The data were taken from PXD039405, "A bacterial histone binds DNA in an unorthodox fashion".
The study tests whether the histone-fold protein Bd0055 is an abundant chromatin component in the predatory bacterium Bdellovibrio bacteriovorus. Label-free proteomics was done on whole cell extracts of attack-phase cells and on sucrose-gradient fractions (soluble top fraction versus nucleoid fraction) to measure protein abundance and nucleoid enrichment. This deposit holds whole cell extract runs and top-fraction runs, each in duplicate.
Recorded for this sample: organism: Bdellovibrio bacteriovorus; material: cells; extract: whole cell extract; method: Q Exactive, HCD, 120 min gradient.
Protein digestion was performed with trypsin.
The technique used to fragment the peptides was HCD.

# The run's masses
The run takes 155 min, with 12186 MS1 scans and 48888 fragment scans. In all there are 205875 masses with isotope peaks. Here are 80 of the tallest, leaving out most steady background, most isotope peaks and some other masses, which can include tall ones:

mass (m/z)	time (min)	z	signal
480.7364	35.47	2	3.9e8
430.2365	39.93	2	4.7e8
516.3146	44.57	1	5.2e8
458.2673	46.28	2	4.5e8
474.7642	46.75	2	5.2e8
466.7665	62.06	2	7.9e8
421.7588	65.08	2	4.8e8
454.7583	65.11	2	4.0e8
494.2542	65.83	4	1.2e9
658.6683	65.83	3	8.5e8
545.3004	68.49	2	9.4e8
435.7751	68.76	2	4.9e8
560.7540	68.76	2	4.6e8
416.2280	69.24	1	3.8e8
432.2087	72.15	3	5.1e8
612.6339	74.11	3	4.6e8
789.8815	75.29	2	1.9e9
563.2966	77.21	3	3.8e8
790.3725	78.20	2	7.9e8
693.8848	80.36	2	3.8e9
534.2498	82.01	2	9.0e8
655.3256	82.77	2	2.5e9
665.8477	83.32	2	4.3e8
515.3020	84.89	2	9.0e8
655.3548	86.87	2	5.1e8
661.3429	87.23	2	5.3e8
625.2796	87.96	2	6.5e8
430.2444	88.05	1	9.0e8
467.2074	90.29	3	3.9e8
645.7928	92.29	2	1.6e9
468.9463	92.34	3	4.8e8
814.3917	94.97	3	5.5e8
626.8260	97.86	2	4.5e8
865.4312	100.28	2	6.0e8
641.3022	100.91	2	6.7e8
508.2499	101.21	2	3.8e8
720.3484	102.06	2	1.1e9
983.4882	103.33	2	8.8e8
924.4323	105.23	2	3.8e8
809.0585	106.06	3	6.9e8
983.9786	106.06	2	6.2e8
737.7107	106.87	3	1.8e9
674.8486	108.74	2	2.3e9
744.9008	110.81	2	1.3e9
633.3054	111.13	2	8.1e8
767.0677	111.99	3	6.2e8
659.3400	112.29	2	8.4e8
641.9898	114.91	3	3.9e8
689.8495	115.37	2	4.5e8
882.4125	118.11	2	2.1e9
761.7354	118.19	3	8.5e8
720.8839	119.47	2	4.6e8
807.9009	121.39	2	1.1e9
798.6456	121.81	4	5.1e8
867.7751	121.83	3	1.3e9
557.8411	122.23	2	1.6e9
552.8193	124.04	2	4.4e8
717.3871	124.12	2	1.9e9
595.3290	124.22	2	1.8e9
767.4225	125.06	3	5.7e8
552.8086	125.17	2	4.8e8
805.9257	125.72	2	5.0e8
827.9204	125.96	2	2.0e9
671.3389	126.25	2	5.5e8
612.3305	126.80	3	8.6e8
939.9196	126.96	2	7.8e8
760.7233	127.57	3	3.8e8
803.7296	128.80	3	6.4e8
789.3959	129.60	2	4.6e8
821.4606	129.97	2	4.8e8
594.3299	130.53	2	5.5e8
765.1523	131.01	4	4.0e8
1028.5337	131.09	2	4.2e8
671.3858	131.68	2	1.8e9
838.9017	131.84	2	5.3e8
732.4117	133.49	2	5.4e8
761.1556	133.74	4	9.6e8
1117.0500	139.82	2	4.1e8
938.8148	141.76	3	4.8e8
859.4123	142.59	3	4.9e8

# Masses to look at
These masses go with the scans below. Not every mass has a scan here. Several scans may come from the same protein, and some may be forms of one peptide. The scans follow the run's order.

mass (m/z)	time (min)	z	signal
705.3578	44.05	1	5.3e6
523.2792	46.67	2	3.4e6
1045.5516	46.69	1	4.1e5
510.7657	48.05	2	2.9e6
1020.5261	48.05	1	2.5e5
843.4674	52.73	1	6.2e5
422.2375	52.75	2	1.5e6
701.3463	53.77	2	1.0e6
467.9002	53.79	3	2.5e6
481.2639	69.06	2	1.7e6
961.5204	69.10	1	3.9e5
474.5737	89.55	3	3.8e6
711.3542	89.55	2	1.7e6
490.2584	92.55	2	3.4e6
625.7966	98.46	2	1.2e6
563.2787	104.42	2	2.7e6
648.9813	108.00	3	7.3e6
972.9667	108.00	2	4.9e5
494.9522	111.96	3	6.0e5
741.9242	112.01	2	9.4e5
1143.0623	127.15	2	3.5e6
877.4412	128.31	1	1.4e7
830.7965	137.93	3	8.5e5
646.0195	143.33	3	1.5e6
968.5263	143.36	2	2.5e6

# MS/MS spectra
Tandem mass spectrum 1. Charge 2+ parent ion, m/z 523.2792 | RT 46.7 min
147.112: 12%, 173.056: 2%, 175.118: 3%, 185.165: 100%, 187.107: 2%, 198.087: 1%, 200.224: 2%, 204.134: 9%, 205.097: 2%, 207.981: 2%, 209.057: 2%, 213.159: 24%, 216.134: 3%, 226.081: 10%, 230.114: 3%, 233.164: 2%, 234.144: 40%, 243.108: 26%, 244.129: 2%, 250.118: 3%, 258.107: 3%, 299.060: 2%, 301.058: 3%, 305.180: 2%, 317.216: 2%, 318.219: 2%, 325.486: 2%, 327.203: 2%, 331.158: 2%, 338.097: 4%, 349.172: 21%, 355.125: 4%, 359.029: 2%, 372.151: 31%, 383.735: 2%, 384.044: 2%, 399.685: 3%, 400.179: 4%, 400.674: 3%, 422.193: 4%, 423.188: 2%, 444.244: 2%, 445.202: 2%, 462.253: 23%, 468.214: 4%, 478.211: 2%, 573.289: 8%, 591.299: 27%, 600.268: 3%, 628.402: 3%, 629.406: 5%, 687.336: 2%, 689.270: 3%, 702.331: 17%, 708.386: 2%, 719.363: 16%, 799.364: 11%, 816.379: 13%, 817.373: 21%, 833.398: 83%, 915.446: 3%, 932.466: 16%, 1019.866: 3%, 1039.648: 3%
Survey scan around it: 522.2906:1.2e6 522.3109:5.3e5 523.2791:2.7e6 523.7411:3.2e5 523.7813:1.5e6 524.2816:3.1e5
Peak annotations: y1+ +K (147.112) | y2+ +S (234.144) | y3+ +D (349.172) | y4+ +I (462.253) | y5+ +E (591.299) | y6+ +Q (719.363) | y7+ +N (833.398) | y8+ +V (932.466) | b2+ +LV (213.159) | b3+ +N (327.203) | y2-H2O+ (216.134) | y3-H2O+ (331.158) | y4-H2O+ (444.244) | y5-H2O+ (573.289) | y6-NH3+ (702.331) | y7-NH3+ (816.379) | y8-NH3+ (915.446) | a2+ (185.165) | QE-CO internal (230.114) | NQ internal (243.108) | QE internal (258.107) | NQE internal (372.151)
Best candidate: LVNQEIDSK, 99%
Source protein: Type I restriction enzyme endonuclease subunit (hsdR, Q6MH63)

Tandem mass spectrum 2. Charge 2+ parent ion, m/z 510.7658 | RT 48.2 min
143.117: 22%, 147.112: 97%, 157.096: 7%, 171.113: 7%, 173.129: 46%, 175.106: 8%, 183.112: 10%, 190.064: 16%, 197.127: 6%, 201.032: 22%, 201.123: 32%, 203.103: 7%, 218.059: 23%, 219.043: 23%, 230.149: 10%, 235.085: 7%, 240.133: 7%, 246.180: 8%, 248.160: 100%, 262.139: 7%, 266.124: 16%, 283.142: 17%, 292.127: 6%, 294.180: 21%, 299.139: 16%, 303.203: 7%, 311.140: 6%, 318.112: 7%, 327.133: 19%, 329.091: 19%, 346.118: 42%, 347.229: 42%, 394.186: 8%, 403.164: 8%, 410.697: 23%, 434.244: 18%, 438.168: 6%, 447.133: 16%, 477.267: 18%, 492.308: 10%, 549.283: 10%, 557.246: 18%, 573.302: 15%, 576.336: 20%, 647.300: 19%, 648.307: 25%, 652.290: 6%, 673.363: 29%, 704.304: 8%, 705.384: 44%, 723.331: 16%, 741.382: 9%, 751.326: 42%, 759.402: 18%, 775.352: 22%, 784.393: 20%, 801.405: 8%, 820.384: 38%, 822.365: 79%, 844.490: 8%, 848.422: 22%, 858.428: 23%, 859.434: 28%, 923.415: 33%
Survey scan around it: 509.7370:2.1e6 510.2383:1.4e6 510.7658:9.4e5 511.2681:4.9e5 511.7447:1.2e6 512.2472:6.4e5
Peak annotations: y1+ +K (147.112) | y2+ +V (246.180) | b2+ +HQ (266.124) | b3+ +Q (394.186) | b4+ +Y (557.246) | b5+ +F (704.304) | b6+ +A (775.352)
Best candidate: HQQYFAVK, 90%
Source protein: Type I restriction enzyme endonuclease subunit (hsdR, Q6MH63)

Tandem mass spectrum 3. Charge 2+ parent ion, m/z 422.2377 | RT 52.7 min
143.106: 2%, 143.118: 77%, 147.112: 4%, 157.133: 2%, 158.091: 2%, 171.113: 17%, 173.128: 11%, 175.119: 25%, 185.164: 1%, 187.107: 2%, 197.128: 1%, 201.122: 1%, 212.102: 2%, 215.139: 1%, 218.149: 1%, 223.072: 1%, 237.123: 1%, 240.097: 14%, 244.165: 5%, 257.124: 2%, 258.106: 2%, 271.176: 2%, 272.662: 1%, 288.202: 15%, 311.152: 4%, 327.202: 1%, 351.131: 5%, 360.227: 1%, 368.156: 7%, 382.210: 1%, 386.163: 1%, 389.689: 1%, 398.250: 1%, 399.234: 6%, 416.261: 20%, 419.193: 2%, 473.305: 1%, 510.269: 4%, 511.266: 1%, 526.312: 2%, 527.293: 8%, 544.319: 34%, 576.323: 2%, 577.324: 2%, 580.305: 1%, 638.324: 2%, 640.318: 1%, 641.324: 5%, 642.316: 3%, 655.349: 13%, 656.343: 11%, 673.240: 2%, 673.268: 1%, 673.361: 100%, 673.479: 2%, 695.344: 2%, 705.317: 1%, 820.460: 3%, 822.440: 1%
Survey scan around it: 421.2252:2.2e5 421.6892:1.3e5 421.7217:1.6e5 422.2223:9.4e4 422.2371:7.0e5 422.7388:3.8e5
Peak annotations: y1+ +R (175.119) | y2+ +L (288.202) | y3+ +Q (416.261) | y4+ +Q (544.319) | y4++ (272.662) | y5+ +E (673.361) | b2+ +GI (171.113) | y1-NH3+ (158.091) | y2-NH3+ (271.176) | y3-H2O+ (398.250) | y3-NH3+ (399.234) | y4-H2O+ (526.312) | y4-NH3+ (527.293) | y5-H2O+ (655.349) | a2+ (143.118) | EQ-H2O internal (240.097) | QQ internal (257.124) | EQ internal (258.106) | EQQ-H2O internal (368.156) | EQQ internal (386.163)
Best candidate: GIEQQLR, 99%
Source protein: Type I restriction enzyme endonuclease subunit (hsdR, Q6MH63)

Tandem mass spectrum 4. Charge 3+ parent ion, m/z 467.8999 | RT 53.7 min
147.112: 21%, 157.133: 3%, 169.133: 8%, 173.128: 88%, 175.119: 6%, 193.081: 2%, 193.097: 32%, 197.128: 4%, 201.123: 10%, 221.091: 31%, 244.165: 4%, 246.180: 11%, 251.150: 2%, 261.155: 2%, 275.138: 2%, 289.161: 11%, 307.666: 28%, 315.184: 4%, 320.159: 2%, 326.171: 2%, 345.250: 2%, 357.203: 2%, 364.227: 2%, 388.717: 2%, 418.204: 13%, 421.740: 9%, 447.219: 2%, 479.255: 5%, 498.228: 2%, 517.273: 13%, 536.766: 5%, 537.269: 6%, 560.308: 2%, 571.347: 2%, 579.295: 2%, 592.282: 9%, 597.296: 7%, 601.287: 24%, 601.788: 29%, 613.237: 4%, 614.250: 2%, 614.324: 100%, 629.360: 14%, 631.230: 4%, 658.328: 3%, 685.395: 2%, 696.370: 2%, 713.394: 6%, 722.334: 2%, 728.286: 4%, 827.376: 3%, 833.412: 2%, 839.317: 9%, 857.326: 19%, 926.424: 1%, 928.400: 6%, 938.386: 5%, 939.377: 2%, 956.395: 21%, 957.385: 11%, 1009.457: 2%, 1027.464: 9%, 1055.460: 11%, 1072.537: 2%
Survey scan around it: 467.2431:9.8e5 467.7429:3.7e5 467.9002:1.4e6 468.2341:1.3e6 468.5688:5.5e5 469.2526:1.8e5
Peak annotations: y1+ +K (147.112) | y2+ +V (246.180) | y3+ +V (345.250) | y3++ (173.128) | y5+ +PE (571.347) | y6++ +R (364.227) | y7++ +D (421.740) | y8++ +D (479.255) | y9+ +D (1072.537) | y9++ (536.766) | y10++ +E (601.287) | b2+ +SI (201.123) | b8+ (928.400) | y10-H2O++ (592.282) | PEV internal (326.171) | DRPE internal (498.228) | y9++ isotope (537.269) | y10++ isotope (601.788)
Best candidate: SIEDDDRPEVVK, 99%
Source protein: Type I restriction enzyme endonuclease subunit (hsdR, Q6MH63)

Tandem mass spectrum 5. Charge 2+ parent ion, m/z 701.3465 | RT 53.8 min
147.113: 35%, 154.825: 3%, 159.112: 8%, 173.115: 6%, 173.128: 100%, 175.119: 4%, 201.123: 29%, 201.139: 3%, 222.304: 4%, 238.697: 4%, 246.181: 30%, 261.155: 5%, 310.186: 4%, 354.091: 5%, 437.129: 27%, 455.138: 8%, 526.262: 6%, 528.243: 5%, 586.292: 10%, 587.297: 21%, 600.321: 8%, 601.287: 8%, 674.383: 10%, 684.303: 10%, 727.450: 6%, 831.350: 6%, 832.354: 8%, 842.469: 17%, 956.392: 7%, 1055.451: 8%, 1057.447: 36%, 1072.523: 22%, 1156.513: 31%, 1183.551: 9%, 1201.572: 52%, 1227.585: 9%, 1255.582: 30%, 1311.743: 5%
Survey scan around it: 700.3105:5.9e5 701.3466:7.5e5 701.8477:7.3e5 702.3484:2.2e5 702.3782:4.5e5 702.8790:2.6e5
Same neutral mass as scan 4, at another charge and at about the same time. Recurring here: that scan's b2+, y1+, y2+, y9+ and y10++.
Peak annotations: y1+ +K (147.113) | y2+ +V (246.181) | y6+ (727.450) | y7+ +D (842.469) | y9+ +DD (1072.523) | y10+ +E (1201.572) | y10++ (601.287) | b2+ +SI (201.123) | b7+ (831.350) | b9+ +PE (1057.447) | b10+ +V (1156.513) | b11+ +V (1255.582) | y10-H2O+ (1183.551) | a2+ (173.128) | a11+ (1227.585)
Best candidate: SIEDDDRPEVVK, 99%
Source protein: Type I restriction enzyme endonuclease subunit (hsdR, Q6MH63)

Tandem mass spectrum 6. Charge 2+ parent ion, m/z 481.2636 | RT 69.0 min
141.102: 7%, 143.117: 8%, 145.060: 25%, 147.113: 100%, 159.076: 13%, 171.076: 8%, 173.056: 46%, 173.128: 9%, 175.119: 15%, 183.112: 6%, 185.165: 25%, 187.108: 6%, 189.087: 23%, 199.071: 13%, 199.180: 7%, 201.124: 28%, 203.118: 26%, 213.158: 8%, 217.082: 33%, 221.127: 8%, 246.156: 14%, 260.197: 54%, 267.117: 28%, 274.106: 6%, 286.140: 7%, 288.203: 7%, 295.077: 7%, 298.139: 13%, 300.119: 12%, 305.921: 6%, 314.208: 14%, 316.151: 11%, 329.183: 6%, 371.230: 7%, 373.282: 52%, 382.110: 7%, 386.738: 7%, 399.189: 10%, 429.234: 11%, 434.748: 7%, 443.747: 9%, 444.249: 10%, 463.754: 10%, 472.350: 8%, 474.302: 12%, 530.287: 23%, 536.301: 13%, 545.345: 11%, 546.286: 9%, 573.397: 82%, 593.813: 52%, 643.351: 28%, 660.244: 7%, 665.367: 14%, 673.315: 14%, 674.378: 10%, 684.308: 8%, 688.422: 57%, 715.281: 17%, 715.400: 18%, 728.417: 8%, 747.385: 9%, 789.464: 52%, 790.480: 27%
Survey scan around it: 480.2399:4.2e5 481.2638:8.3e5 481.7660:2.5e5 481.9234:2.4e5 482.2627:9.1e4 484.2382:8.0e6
Peak annotations: y1+ +K (147.113) | y2+ +L (260.197) | y3+ +L (373.282) | y4+ +V (472.350) | y5+ +T (573.397) | y6+ +D (688.422) | y7+ +T (789.464) | b2+ +GD (173.056) | b3+ +T (274.106) | y8-H2O++ (443.747) | a2+ (145.060) | TV-CO internal (173.128) | TV-H2O internal (183.112) | VL-CO internal (185.165) | DT-CO internal (189.087) | DT-H2O internal (199.071) | TV internal (201.124) | VL internal (213.158) | DT internal (217.082) | DTV-H2O internal (298.139) | TVL internal (314.208) | DTV internal (316.151) | DTVL internal (429.234) | y8-H2O++ isotope (444.249)
Best candidate: GDTDTVLLK, 99%
Source protein: Type I restriction enzyme endonuclease subunit (hsdR, Q6MH63)

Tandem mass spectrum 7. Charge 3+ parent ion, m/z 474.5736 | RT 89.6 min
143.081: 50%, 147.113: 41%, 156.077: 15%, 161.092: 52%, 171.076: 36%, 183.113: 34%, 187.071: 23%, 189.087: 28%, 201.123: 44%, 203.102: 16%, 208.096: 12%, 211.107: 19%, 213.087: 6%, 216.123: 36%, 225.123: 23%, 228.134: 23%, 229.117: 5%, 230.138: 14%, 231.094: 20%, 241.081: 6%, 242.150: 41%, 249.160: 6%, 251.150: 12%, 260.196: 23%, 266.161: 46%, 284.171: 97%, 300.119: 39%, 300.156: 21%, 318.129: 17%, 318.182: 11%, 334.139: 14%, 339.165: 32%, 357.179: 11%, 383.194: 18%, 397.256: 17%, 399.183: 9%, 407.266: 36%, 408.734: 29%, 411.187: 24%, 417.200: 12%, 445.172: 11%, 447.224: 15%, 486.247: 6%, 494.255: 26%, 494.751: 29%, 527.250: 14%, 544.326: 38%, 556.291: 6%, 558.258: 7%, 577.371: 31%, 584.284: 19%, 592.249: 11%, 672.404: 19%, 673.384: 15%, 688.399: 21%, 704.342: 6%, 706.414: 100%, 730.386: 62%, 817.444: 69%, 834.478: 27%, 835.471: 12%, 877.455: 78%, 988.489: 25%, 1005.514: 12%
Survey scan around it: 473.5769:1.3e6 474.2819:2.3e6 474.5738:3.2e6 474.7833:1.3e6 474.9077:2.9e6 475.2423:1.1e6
Peak annotations: y1+ +K (147.113) | y2+ +H (284.171) | y3+ +I (397.256) | y4+ +F (544.326) | y6+ +GE (730.386) | y7+ +F (877.455) | y8+ +Q (1005.514) | b2+ +ST (189.087) | b3+ +E (318.129) | b4+ +V (417.200) | y2-H2O+ (266.161) | y8-NH3+ (988.489) | y8-H2O++ (494.255) | y8-NH3++ (494.751) | b2-H2O+ (171.076) | b3-H2O+ (300.119) | b4-H2O+ (399.183) | b5-H2O+ (527.250) | a2+ (161.092) | FGE internal (334.139) | EVQ-H2O internal (339.165) | EVQ internal (357.179) | GEFI internal (447.224)
Best candidate: STEVQFGEFIHK, 99%
Source protein: Type I restriction enzyme endonuclease subunit (hsdR, Q6MH63)

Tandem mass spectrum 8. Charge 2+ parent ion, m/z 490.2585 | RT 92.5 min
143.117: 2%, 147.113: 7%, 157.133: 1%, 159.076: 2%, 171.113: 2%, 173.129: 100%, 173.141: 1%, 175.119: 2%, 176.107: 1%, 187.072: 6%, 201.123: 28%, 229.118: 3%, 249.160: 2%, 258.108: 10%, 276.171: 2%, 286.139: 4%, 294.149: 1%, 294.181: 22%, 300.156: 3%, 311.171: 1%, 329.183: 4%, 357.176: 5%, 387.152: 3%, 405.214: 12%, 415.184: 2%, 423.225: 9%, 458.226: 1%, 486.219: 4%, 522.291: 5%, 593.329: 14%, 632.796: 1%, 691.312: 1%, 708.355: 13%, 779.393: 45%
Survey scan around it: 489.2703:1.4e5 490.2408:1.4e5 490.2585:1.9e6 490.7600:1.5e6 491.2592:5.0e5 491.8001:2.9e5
Peak annotations: y1+ +K (147.113) | y2+ +F (294.181) | y3+ +E (423.225) | y4+ +V (522.291) | y5+ +A (593.329) | y6+ +D (708.355) | y7+ +A (779.393) | b2+ +SL (201.123) | b5+ +ADA (458.226) | y2-H2O+ (276.171) | y3-H2O+ (405.214) | a2+ (173.129) | AV-CO internal (143.117) | AD-CO internal (159.076) | AV internal (171.113) | AD internal (187.072) | VE internal (229.118) | ADA internal (258.108) | DAV internal (286.139) | LAD internal (300.156) | ADAV internal (357.176) | DAVE internal (415.184)
Best candidate: SLADAVEFK, 99%
Source protein: Type I restriction enzyme endonuclease subunit (hsdR, Q6MH63)

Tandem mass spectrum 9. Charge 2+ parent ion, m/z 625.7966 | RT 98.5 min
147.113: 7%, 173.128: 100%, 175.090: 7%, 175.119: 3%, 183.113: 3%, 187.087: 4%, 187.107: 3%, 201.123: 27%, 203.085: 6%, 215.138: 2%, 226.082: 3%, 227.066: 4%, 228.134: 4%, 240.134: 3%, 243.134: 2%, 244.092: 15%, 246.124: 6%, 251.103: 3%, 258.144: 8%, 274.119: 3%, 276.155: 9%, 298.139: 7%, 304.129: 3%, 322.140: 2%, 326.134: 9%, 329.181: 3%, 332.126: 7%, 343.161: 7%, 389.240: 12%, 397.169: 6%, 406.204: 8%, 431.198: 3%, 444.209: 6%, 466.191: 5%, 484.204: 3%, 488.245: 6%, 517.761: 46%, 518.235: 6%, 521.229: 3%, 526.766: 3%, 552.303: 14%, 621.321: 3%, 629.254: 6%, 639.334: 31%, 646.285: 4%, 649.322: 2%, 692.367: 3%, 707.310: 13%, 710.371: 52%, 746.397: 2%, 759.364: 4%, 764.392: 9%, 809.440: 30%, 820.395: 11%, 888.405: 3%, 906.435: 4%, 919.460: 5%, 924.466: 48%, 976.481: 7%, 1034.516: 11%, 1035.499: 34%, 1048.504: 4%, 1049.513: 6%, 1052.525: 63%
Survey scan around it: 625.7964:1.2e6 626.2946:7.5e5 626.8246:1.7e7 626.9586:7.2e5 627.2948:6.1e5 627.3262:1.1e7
Peak annotations: y1+ +R (175.119) | y4+ +SGS (406.204) | y5+ +D (521.229) | y6+ +W (707.310) | y7+ +I (820.395) | y8+ +V (919.460) | y9+ +E (1048.504) | b2+ +AM (203.085) | b3+ +E (332.126) | b4+ +V (431.198) | a2+ (175.090) | a3+ (304.129)
Best candidate: AMEVIWDSGSR, 90%
Source protein: Type I restriction enzyme endonuclease subunit (hsdR, Q6MH63)

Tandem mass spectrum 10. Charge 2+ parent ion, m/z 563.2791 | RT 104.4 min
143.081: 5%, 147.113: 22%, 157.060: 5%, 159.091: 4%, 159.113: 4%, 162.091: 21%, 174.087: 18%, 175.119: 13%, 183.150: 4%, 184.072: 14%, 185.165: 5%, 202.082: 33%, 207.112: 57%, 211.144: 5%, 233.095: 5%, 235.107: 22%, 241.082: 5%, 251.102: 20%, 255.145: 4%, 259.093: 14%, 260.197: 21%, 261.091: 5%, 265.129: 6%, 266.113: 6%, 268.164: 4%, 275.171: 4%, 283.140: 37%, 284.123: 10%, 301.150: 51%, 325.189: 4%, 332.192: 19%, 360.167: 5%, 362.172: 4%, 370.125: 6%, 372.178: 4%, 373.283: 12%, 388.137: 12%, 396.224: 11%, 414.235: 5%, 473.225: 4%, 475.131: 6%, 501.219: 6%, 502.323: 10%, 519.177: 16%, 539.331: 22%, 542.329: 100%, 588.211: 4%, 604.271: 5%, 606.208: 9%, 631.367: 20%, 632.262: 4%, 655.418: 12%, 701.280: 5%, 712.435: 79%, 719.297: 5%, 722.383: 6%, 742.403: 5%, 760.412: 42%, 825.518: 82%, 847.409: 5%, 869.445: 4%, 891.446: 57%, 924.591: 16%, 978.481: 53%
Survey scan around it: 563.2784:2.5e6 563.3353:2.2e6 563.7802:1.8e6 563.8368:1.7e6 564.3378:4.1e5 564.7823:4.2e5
Peak annotations: y1+ +K (147.113) | y2+ +L (260.197) | y3+ +I (373.283) | y4+ +E (502.323) | y5+ +E (631.367) | y6+ +E (760.412) | y7+ +M (891.446) | y8+ +S (978.481) | b2+ +FS (235.107) | y6-H2O+ (742.403) | a2+ (207.112) | EEE-H2O internal (370.125) | EEI internal (372.178) | EEE internal (388.137) | EEEI internal (501.219) | MEEE internal (519.177)
Best candidate: FSMEEEILK, 99%
Source protein: Type I restriction enzyme endonuclease subunit (hsdR, Q6MH63)
Probably co-isolated: NSVLGLPLGGAK (2+), giving b2+ (202.082) | y3+ (275.171) | b3+ (301.150) | y4+ (332.192) | b4+ (414.235) | y6+ (542.329) | y7+ (655.418) | y8+ (712.435) | y9+ (825.518) | y10+ (924.591)

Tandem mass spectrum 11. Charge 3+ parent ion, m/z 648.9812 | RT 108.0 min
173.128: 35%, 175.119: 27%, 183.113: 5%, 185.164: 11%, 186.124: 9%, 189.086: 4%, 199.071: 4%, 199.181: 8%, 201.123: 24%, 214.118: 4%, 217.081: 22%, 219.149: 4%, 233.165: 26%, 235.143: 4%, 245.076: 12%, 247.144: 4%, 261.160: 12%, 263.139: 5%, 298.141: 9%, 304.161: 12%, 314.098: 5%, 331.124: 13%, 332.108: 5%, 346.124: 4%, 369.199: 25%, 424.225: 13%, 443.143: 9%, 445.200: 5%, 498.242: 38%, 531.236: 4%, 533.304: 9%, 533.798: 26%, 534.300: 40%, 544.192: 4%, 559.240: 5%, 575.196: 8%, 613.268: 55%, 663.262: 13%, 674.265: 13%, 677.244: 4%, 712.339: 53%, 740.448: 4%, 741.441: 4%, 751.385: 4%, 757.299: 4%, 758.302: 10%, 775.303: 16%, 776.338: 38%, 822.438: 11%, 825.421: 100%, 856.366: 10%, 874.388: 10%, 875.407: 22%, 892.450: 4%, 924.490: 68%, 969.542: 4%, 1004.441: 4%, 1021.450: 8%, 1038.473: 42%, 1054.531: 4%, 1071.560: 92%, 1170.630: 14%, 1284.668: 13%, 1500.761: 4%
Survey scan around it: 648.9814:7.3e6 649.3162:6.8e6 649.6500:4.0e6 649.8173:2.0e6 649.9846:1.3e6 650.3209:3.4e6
Peak annotations: y1+ +R (175.119) | y3+ +GH (369.199) | y4+ +E (498.242) | y5+ +D (613.268) | y6+ +V (712.339) | y7+ +L (825.421) | y8+ +V (924.490) | y9+ +F (1071.560) | y10+ +V (1170.630) | y11+ +N (1284.668) | y13+ +SE (1500.761) | b2+ +VT (201.123) | b7+ (775.303) | b8+ +V (874.388) | b9+ +F (1021.450) | y9-NH3+ (1054.531) | b2-H2O+ (183.113) | b3-H2O+ (298.141) | b7-H2O+ (757.299) | b8-H2O+ (856.366) | a2+ (173.128) | NV-CO internal (186.124) | TD-CO internal (189.086) | TD-H2O internal (199.071) | NV internal (214.118) | TD internal (217.081) | VF-CO internal (219.149) | DE internal (245.076) | VF internal (247.144) | DES-H2O internal (314.098) | SEN internal (331.124) | DES internal (332.108) | TDE internal (346.124)
Best candidate: VTDESENVFVLVDEGHR, 99%
Source protein: Type I restriction enzyme endonuclease subunit (hsdR, Q6MH63)
Probably co-isolated: FIYVLEDDER (2+), giving b2+ (261.160) | y2+ (304.161) | b3+ (424.225) | y5+ (663.262) | y6+ (776.338) | y7+ (875.407) | y8+ (1038.473)

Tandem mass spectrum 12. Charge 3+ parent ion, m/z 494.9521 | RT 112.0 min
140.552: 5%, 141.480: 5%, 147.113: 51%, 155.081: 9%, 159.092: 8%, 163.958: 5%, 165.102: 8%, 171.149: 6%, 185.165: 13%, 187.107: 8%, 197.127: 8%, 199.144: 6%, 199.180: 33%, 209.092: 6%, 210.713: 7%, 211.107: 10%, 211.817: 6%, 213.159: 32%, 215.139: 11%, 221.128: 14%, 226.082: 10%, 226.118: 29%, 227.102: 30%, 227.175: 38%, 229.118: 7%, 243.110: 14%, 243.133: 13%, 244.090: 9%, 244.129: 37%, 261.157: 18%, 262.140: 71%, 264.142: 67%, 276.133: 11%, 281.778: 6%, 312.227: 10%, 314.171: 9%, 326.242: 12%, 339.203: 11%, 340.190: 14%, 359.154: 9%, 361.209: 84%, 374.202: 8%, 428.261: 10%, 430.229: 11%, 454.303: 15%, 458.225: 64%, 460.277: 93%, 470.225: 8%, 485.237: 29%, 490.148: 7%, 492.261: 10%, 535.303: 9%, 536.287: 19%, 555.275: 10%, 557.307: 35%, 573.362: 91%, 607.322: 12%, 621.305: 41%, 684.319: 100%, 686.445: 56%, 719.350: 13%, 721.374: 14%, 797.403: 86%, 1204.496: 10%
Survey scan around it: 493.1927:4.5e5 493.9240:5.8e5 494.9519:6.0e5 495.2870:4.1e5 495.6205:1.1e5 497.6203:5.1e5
Peak annotations: y1+ +K (147.113) | y2+ +D (262.140) | y3+ +V (361.209) | y4+ +V (460.277) | y5+ +I (573.362) | y6+ +L (686.445) | b2+ +KD (244.129) | b3+ +D (359.154) | b4+ +V (458.225) | b5+ +P (555.275) | b6+ +E (684.319) | b7+ +I (797.403) | b2-H2O+ (226.118) | b2-NH3+ (227.102) | a4+ (430.229) | VV-CO internal (171.149) | IV-CO internal (185.165) | VP internal (197.127) | VV internal (199.144) | IL-CO internal (199.180) | IV internal (213.159) | EI-CO internal (215.139) | IL internal (227.175) | EI internal (243.133) | IVV internal (312.227) | VVD internal (314.171) | LIV internal (326.242)
Best candidate: KDDVPEILIVVDK, 99%
Source protein: Type I restriction enzyme endonuclease subunit (hsdR, Q6MH63)

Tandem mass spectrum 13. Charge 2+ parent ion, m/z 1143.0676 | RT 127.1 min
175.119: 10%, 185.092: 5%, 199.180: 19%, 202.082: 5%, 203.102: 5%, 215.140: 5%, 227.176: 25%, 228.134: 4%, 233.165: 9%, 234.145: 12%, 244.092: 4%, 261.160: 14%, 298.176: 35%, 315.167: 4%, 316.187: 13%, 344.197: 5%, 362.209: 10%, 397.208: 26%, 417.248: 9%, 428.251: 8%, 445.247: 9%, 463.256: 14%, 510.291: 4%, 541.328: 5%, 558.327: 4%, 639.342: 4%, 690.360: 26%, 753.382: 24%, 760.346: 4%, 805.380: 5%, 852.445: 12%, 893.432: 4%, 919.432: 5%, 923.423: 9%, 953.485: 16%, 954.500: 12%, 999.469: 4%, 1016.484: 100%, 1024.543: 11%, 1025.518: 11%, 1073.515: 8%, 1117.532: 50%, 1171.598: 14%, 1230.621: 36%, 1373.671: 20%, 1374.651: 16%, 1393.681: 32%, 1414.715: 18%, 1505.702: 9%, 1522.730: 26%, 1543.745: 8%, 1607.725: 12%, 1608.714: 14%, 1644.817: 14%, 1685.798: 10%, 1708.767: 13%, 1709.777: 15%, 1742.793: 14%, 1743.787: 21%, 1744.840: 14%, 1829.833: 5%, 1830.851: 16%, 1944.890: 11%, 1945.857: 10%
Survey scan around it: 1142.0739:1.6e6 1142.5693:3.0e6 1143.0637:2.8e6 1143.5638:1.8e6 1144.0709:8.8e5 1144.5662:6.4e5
Peak annotations: y1+ +R (175.119) | y3+ +LE (417.248) | y5+ +C[Carbamidomethyl]I (690.360) | y6+ +D (805.380) | y7+ +N (919.432) | y8+ +P (1016.484) | y9+ +T (1117.532) | y10+ +L (1230.621) | y11+ +Y (1393.681) | y12+ +E (1522.730) | y13+ +Y (1685.798) | y14+ +G (1742.793) | y15+ +S (1829.833) | b2+ +LL (227.176) | b5+ +INS (541.328) | y8-NH3+ (999.469) | y12-NH3+ (1505.702) | a2+ (199.180) | NS internal (202.082) | LT internal (215.140) | IN internal (228.134) | INS internal (315.167) | LINS internal (428.251) | y14+ isotope (1743.787) | y15+ isotope (1830.851)
Best candidate: LLINSGYEYLTPNDC[Carbamidomethyl]ILER selected as M+2, 55% or LLIN[Deamidated]SGYEYLTPNDC[Carbamidomethyl]ILER selected as M+1, 30%
Deamidation and a 13C precursor both add about 1 Da.
Source protein: Type I restriction enzyme endonuclease subunit (hsdR, Q6MH63)
Probably co-isolated: TTIFLTSM[Oxidation]SDFATVNEIYSK (2+), giving b2+ (203.102) | y2+ (234.145) | b3+ (316.187) | y3+ (397.208) | b4+ (463.256) | y4+ (510.291) | y6+ (753.382) | y7+ (852.445) | y10+ (1171.598) | y14+ (1607.725) | y15+ (1708.767)

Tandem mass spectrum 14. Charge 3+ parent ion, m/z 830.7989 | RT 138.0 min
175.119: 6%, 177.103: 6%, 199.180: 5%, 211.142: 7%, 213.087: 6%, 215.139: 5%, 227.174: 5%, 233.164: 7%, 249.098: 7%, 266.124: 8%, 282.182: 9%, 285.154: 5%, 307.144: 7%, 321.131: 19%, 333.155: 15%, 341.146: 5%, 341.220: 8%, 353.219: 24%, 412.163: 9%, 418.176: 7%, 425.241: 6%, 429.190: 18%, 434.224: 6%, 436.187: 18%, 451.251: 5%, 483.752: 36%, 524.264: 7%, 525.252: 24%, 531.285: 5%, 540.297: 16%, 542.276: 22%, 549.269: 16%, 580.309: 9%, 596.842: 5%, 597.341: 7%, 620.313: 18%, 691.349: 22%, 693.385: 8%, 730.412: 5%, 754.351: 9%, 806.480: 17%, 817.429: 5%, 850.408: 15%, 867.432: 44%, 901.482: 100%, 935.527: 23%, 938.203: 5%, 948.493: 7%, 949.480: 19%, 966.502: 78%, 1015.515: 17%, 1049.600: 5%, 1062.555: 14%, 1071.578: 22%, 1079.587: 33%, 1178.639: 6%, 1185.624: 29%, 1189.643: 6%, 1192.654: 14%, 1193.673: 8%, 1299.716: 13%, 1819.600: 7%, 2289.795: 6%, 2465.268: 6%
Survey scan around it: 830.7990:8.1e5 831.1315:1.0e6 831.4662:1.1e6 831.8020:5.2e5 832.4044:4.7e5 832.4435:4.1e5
Peak annotations: y2+ +C[Carbamidomethyl]K (307.144) | y3+ +E (436.187) | y4+ +I (549.269) | y5+ +A (620.313) | y6+ +A (691.349) | y8+ +PL (901.482) | y8++ (451.251) | y10+ +GL (1071.578) | y11+ +N (1185.624) | b2+ +QH (266.124) | b3+ +Y (429.190) | b4+ +I (542.276) | b6+ +PD (754.351) | b7+ +I (867.432) | b7++ (434.224) | b8+ +V (966.502) | b8++ (483.752) | b9+ +I (1079.587) | b9++ (540.297) | b10+ +L (1192.654) | b10++ (596.842) | y3-H2O+ (418.176) | b2-NH3+ (249.098) | b3-NH3+ (412.163) | b4-H2O+ (524.264) | b4-NH3+ (525.252) | b7-NH3+ (850.408) | b8-H2O+ (948.493) | b8-NH3+ (949.480) | b9-NH3+ (1062.555) | b9-H2O++ (531.285) | b13-NH3++ (730.412) | IL-CO internal (199.180) | IP internal (211.142) | PD internal (213.087) | IL internal (227.174) | PLA internal (282.182) | ING internal (285.154) | LIN internal (341.220) | PLAA internal (353.219) | PDIV internal (425.241) | b10++ isotope (597.341)
Best candidate: QHYIPDIVILINGLPLAAIEC[Carbamidomethyl]K, 99%
Source protein: Type I restriction enzyme endonuclease subunit (hsdR, Q6MH63)

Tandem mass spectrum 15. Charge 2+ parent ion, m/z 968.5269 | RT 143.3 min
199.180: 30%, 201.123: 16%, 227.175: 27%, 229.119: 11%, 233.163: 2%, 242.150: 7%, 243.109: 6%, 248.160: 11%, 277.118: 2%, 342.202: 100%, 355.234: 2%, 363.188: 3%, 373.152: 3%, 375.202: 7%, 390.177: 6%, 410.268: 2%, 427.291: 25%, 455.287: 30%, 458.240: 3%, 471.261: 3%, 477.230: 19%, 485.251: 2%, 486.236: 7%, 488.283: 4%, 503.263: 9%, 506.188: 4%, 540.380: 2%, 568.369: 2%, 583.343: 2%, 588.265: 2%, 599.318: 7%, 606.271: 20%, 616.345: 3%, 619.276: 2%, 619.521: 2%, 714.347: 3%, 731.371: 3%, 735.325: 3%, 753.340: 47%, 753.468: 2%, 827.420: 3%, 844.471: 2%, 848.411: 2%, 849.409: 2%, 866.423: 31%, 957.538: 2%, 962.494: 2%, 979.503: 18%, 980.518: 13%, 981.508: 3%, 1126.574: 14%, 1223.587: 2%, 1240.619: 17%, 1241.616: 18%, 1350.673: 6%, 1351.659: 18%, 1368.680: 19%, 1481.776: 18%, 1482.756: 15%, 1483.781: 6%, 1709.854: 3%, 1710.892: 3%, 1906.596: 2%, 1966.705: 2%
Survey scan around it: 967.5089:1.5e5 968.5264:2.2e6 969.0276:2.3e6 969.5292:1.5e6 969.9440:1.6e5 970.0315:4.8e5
Peak annotations: y2+ +TK (248.160) | y3+ +D (363.188) | y4+ +N (477.230) | y5+ +E (606.271) | y6+ +F (753.340) | y7+ +I (866.423) | y8+ +I (979.503) | y9+ +F (1126.574) | y10+ +N (1240.619) | y11+ +Q (1368.680) | b2+ +LL (227.175) | b3+ +D (342.202) | b4+ +I (455.287) | b5+ +I (568.369) | b8+ +QNF (957.538) | y5-H2O+ (588.265) | y6-H2O+ (735.325) | y7-H2O+ (848.411) | y10-NH3+ (1223.587) | y11-H2O+ (1350.673) | y11-NH3+ (1351.659) | a2+ (199.180) | a4+ (427.291) | LD-CO internal (201.123) | LD internal (229.119) | IQ internal (242.150) | QN internal (243.109) | FE internal (277.118) | IIQ internal (355.234) | NFI internal (375.202) | QNF internal (390.177) | NFII internal (488.283) | IQNF internal (503.263) | FEND internal (506.188) | y7-H2O+ isotope (849.409) | y10+ isotope (1241.616)
Best candidate: LLDIIQNFIIFENDTK, 99%
Source protein: Type I restriction enzyme endonuclease subunit (hsdR, Q6MH63)

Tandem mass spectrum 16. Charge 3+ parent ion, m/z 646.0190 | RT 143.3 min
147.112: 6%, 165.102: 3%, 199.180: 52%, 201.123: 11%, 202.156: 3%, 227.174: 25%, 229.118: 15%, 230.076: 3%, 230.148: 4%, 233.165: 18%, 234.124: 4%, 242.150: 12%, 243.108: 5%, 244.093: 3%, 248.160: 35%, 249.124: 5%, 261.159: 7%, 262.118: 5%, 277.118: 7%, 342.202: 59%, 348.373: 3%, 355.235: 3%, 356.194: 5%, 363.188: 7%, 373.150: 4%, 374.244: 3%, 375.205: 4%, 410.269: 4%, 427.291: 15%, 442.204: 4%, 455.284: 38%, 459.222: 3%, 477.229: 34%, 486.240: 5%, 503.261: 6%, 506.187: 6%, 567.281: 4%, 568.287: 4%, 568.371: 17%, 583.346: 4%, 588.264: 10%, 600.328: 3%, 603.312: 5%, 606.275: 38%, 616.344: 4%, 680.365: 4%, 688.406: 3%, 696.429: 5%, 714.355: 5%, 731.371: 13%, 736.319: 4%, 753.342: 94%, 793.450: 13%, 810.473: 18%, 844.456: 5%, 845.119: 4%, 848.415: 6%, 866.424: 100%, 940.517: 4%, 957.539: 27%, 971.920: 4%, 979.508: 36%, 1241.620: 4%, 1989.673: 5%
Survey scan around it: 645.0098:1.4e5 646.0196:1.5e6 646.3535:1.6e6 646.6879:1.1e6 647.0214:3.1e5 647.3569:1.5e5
The same neutral mass as scan 15, in a different charge state and at about the same time. Recurring here: that scan's b8+, y2+, y3+, y4+, y5+, y6+, y7+ and y8+.
Peak annotations: y1+ +K (147.112) | y2+ +T (248.160) | y3+ +D (363.188) | y4+ +N (477.229) | y5+ +E (606.275) | y6+ +F (753.342) | y7+ +I (866.424) | y8+ +I (979.508) | b2+ +LL (227.174) | b3+ +D (342.202) | b4+ +I (455.284) | b5+ +I (568.371) | b6+ +Q (696.429) | b7+ +N (810.473) | b8+ +F (957.539) | y2-H2O+ (230.148) | y4-H2O+ (459.222) | y5-H2O+ (588.264) | y6-NH3+ (736.319) | y7-H2O+ (848.415) | b7-NH3+ (793.450) | b8-NH3+ (940.517) | a2+ (199.180) | a4+ (427.291) | LD-CO internal (201.123) | LD internal (229.118) | ND internal (230.076) | FI-CO internal (233.165) | NF-CO internal (234.124) | IQ internal (242.150) | QN internal (243.108) | EN internal (244.093) | FE-CO internal (249.124) | FI internal (261.159) | NF internal (262.118) | FE internal (277.118) | IIQ internal (355.235) | IQN internal (356.194) | FII internal (374.244) | NFI internal (375.205) | IQNF internal (503.261) | FEND internal (506.187)
Best candidate: LLDIIQNFIIFENDTK, 99%
Source protein: Type I restriction enzyme endonuclease subunit (hsdR, Q6MH63)

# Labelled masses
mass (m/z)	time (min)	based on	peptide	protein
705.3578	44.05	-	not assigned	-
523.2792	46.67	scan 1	LVNQEIDSK	hsdR
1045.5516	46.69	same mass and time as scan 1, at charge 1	LVNQEIDSK	hsdR
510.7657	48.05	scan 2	HQQYFAVK	hsdR
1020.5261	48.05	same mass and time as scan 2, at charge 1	HQQYFAVK	hsdR
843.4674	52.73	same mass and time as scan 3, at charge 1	GIEQQLR	hsdR
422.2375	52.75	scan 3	GIEQQLR	hsdR
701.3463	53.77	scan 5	SIEDDDRPEVVK	hsdR
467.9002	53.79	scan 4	SIEDDDRPEVVK	hsdR
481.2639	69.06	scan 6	GDTDTVLLK	hsdR
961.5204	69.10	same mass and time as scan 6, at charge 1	GDTDTVLLK	hsdR
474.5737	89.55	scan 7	STEVQFGEFIHK	hsdR
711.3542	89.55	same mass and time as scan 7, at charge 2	STEVQFGEFIHK	hsdR
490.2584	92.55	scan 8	SLADAVEFK	hsdR
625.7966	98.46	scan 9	AMEVIWDSGSR	hsdR
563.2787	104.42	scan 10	FSMEEEILK	hsdR
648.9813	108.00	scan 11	VTDESENVFVLVDEGHR	hsdR
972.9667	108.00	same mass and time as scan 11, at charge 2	VTDESENVFVLVDEGHR	hsdR
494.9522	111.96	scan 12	KDDVPEILIVVDK	hsdR
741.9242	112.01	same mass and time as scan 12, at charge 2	KDDVPEILIVVDK	hsdR
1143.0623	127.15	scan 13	LLINSGYEYLTPNDC[Carbamidomethyl]ILER selected as M+2 (uncertain)	hsdR
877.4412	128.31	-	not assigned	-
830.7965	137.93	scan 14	QHYIPDIVILINGLPLAAIEC[Carbamidomethyl]K	hsdR
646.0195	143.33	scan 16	LLDIIQNFIIFENDTK	hsdR
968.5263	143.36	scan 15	LLDIIQNFIIFENDTK	hsdR

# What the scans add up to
- Scans 1, 2, 3, 4, 5, 6, 7, 8, 9, 10, 11, 12, 13, 14, 15 and 16: 14 peptides of Type I restriction enzyme endonuclease subunit (hsdR, Q6MH63). These scans cover residues 19-46, 146-167, 178-184, 240-248, 264-274, 292-307, 312-319, 357-365, 432-448, 487-498, 552-560, 632-643 and 668-680 of its 1075 residues.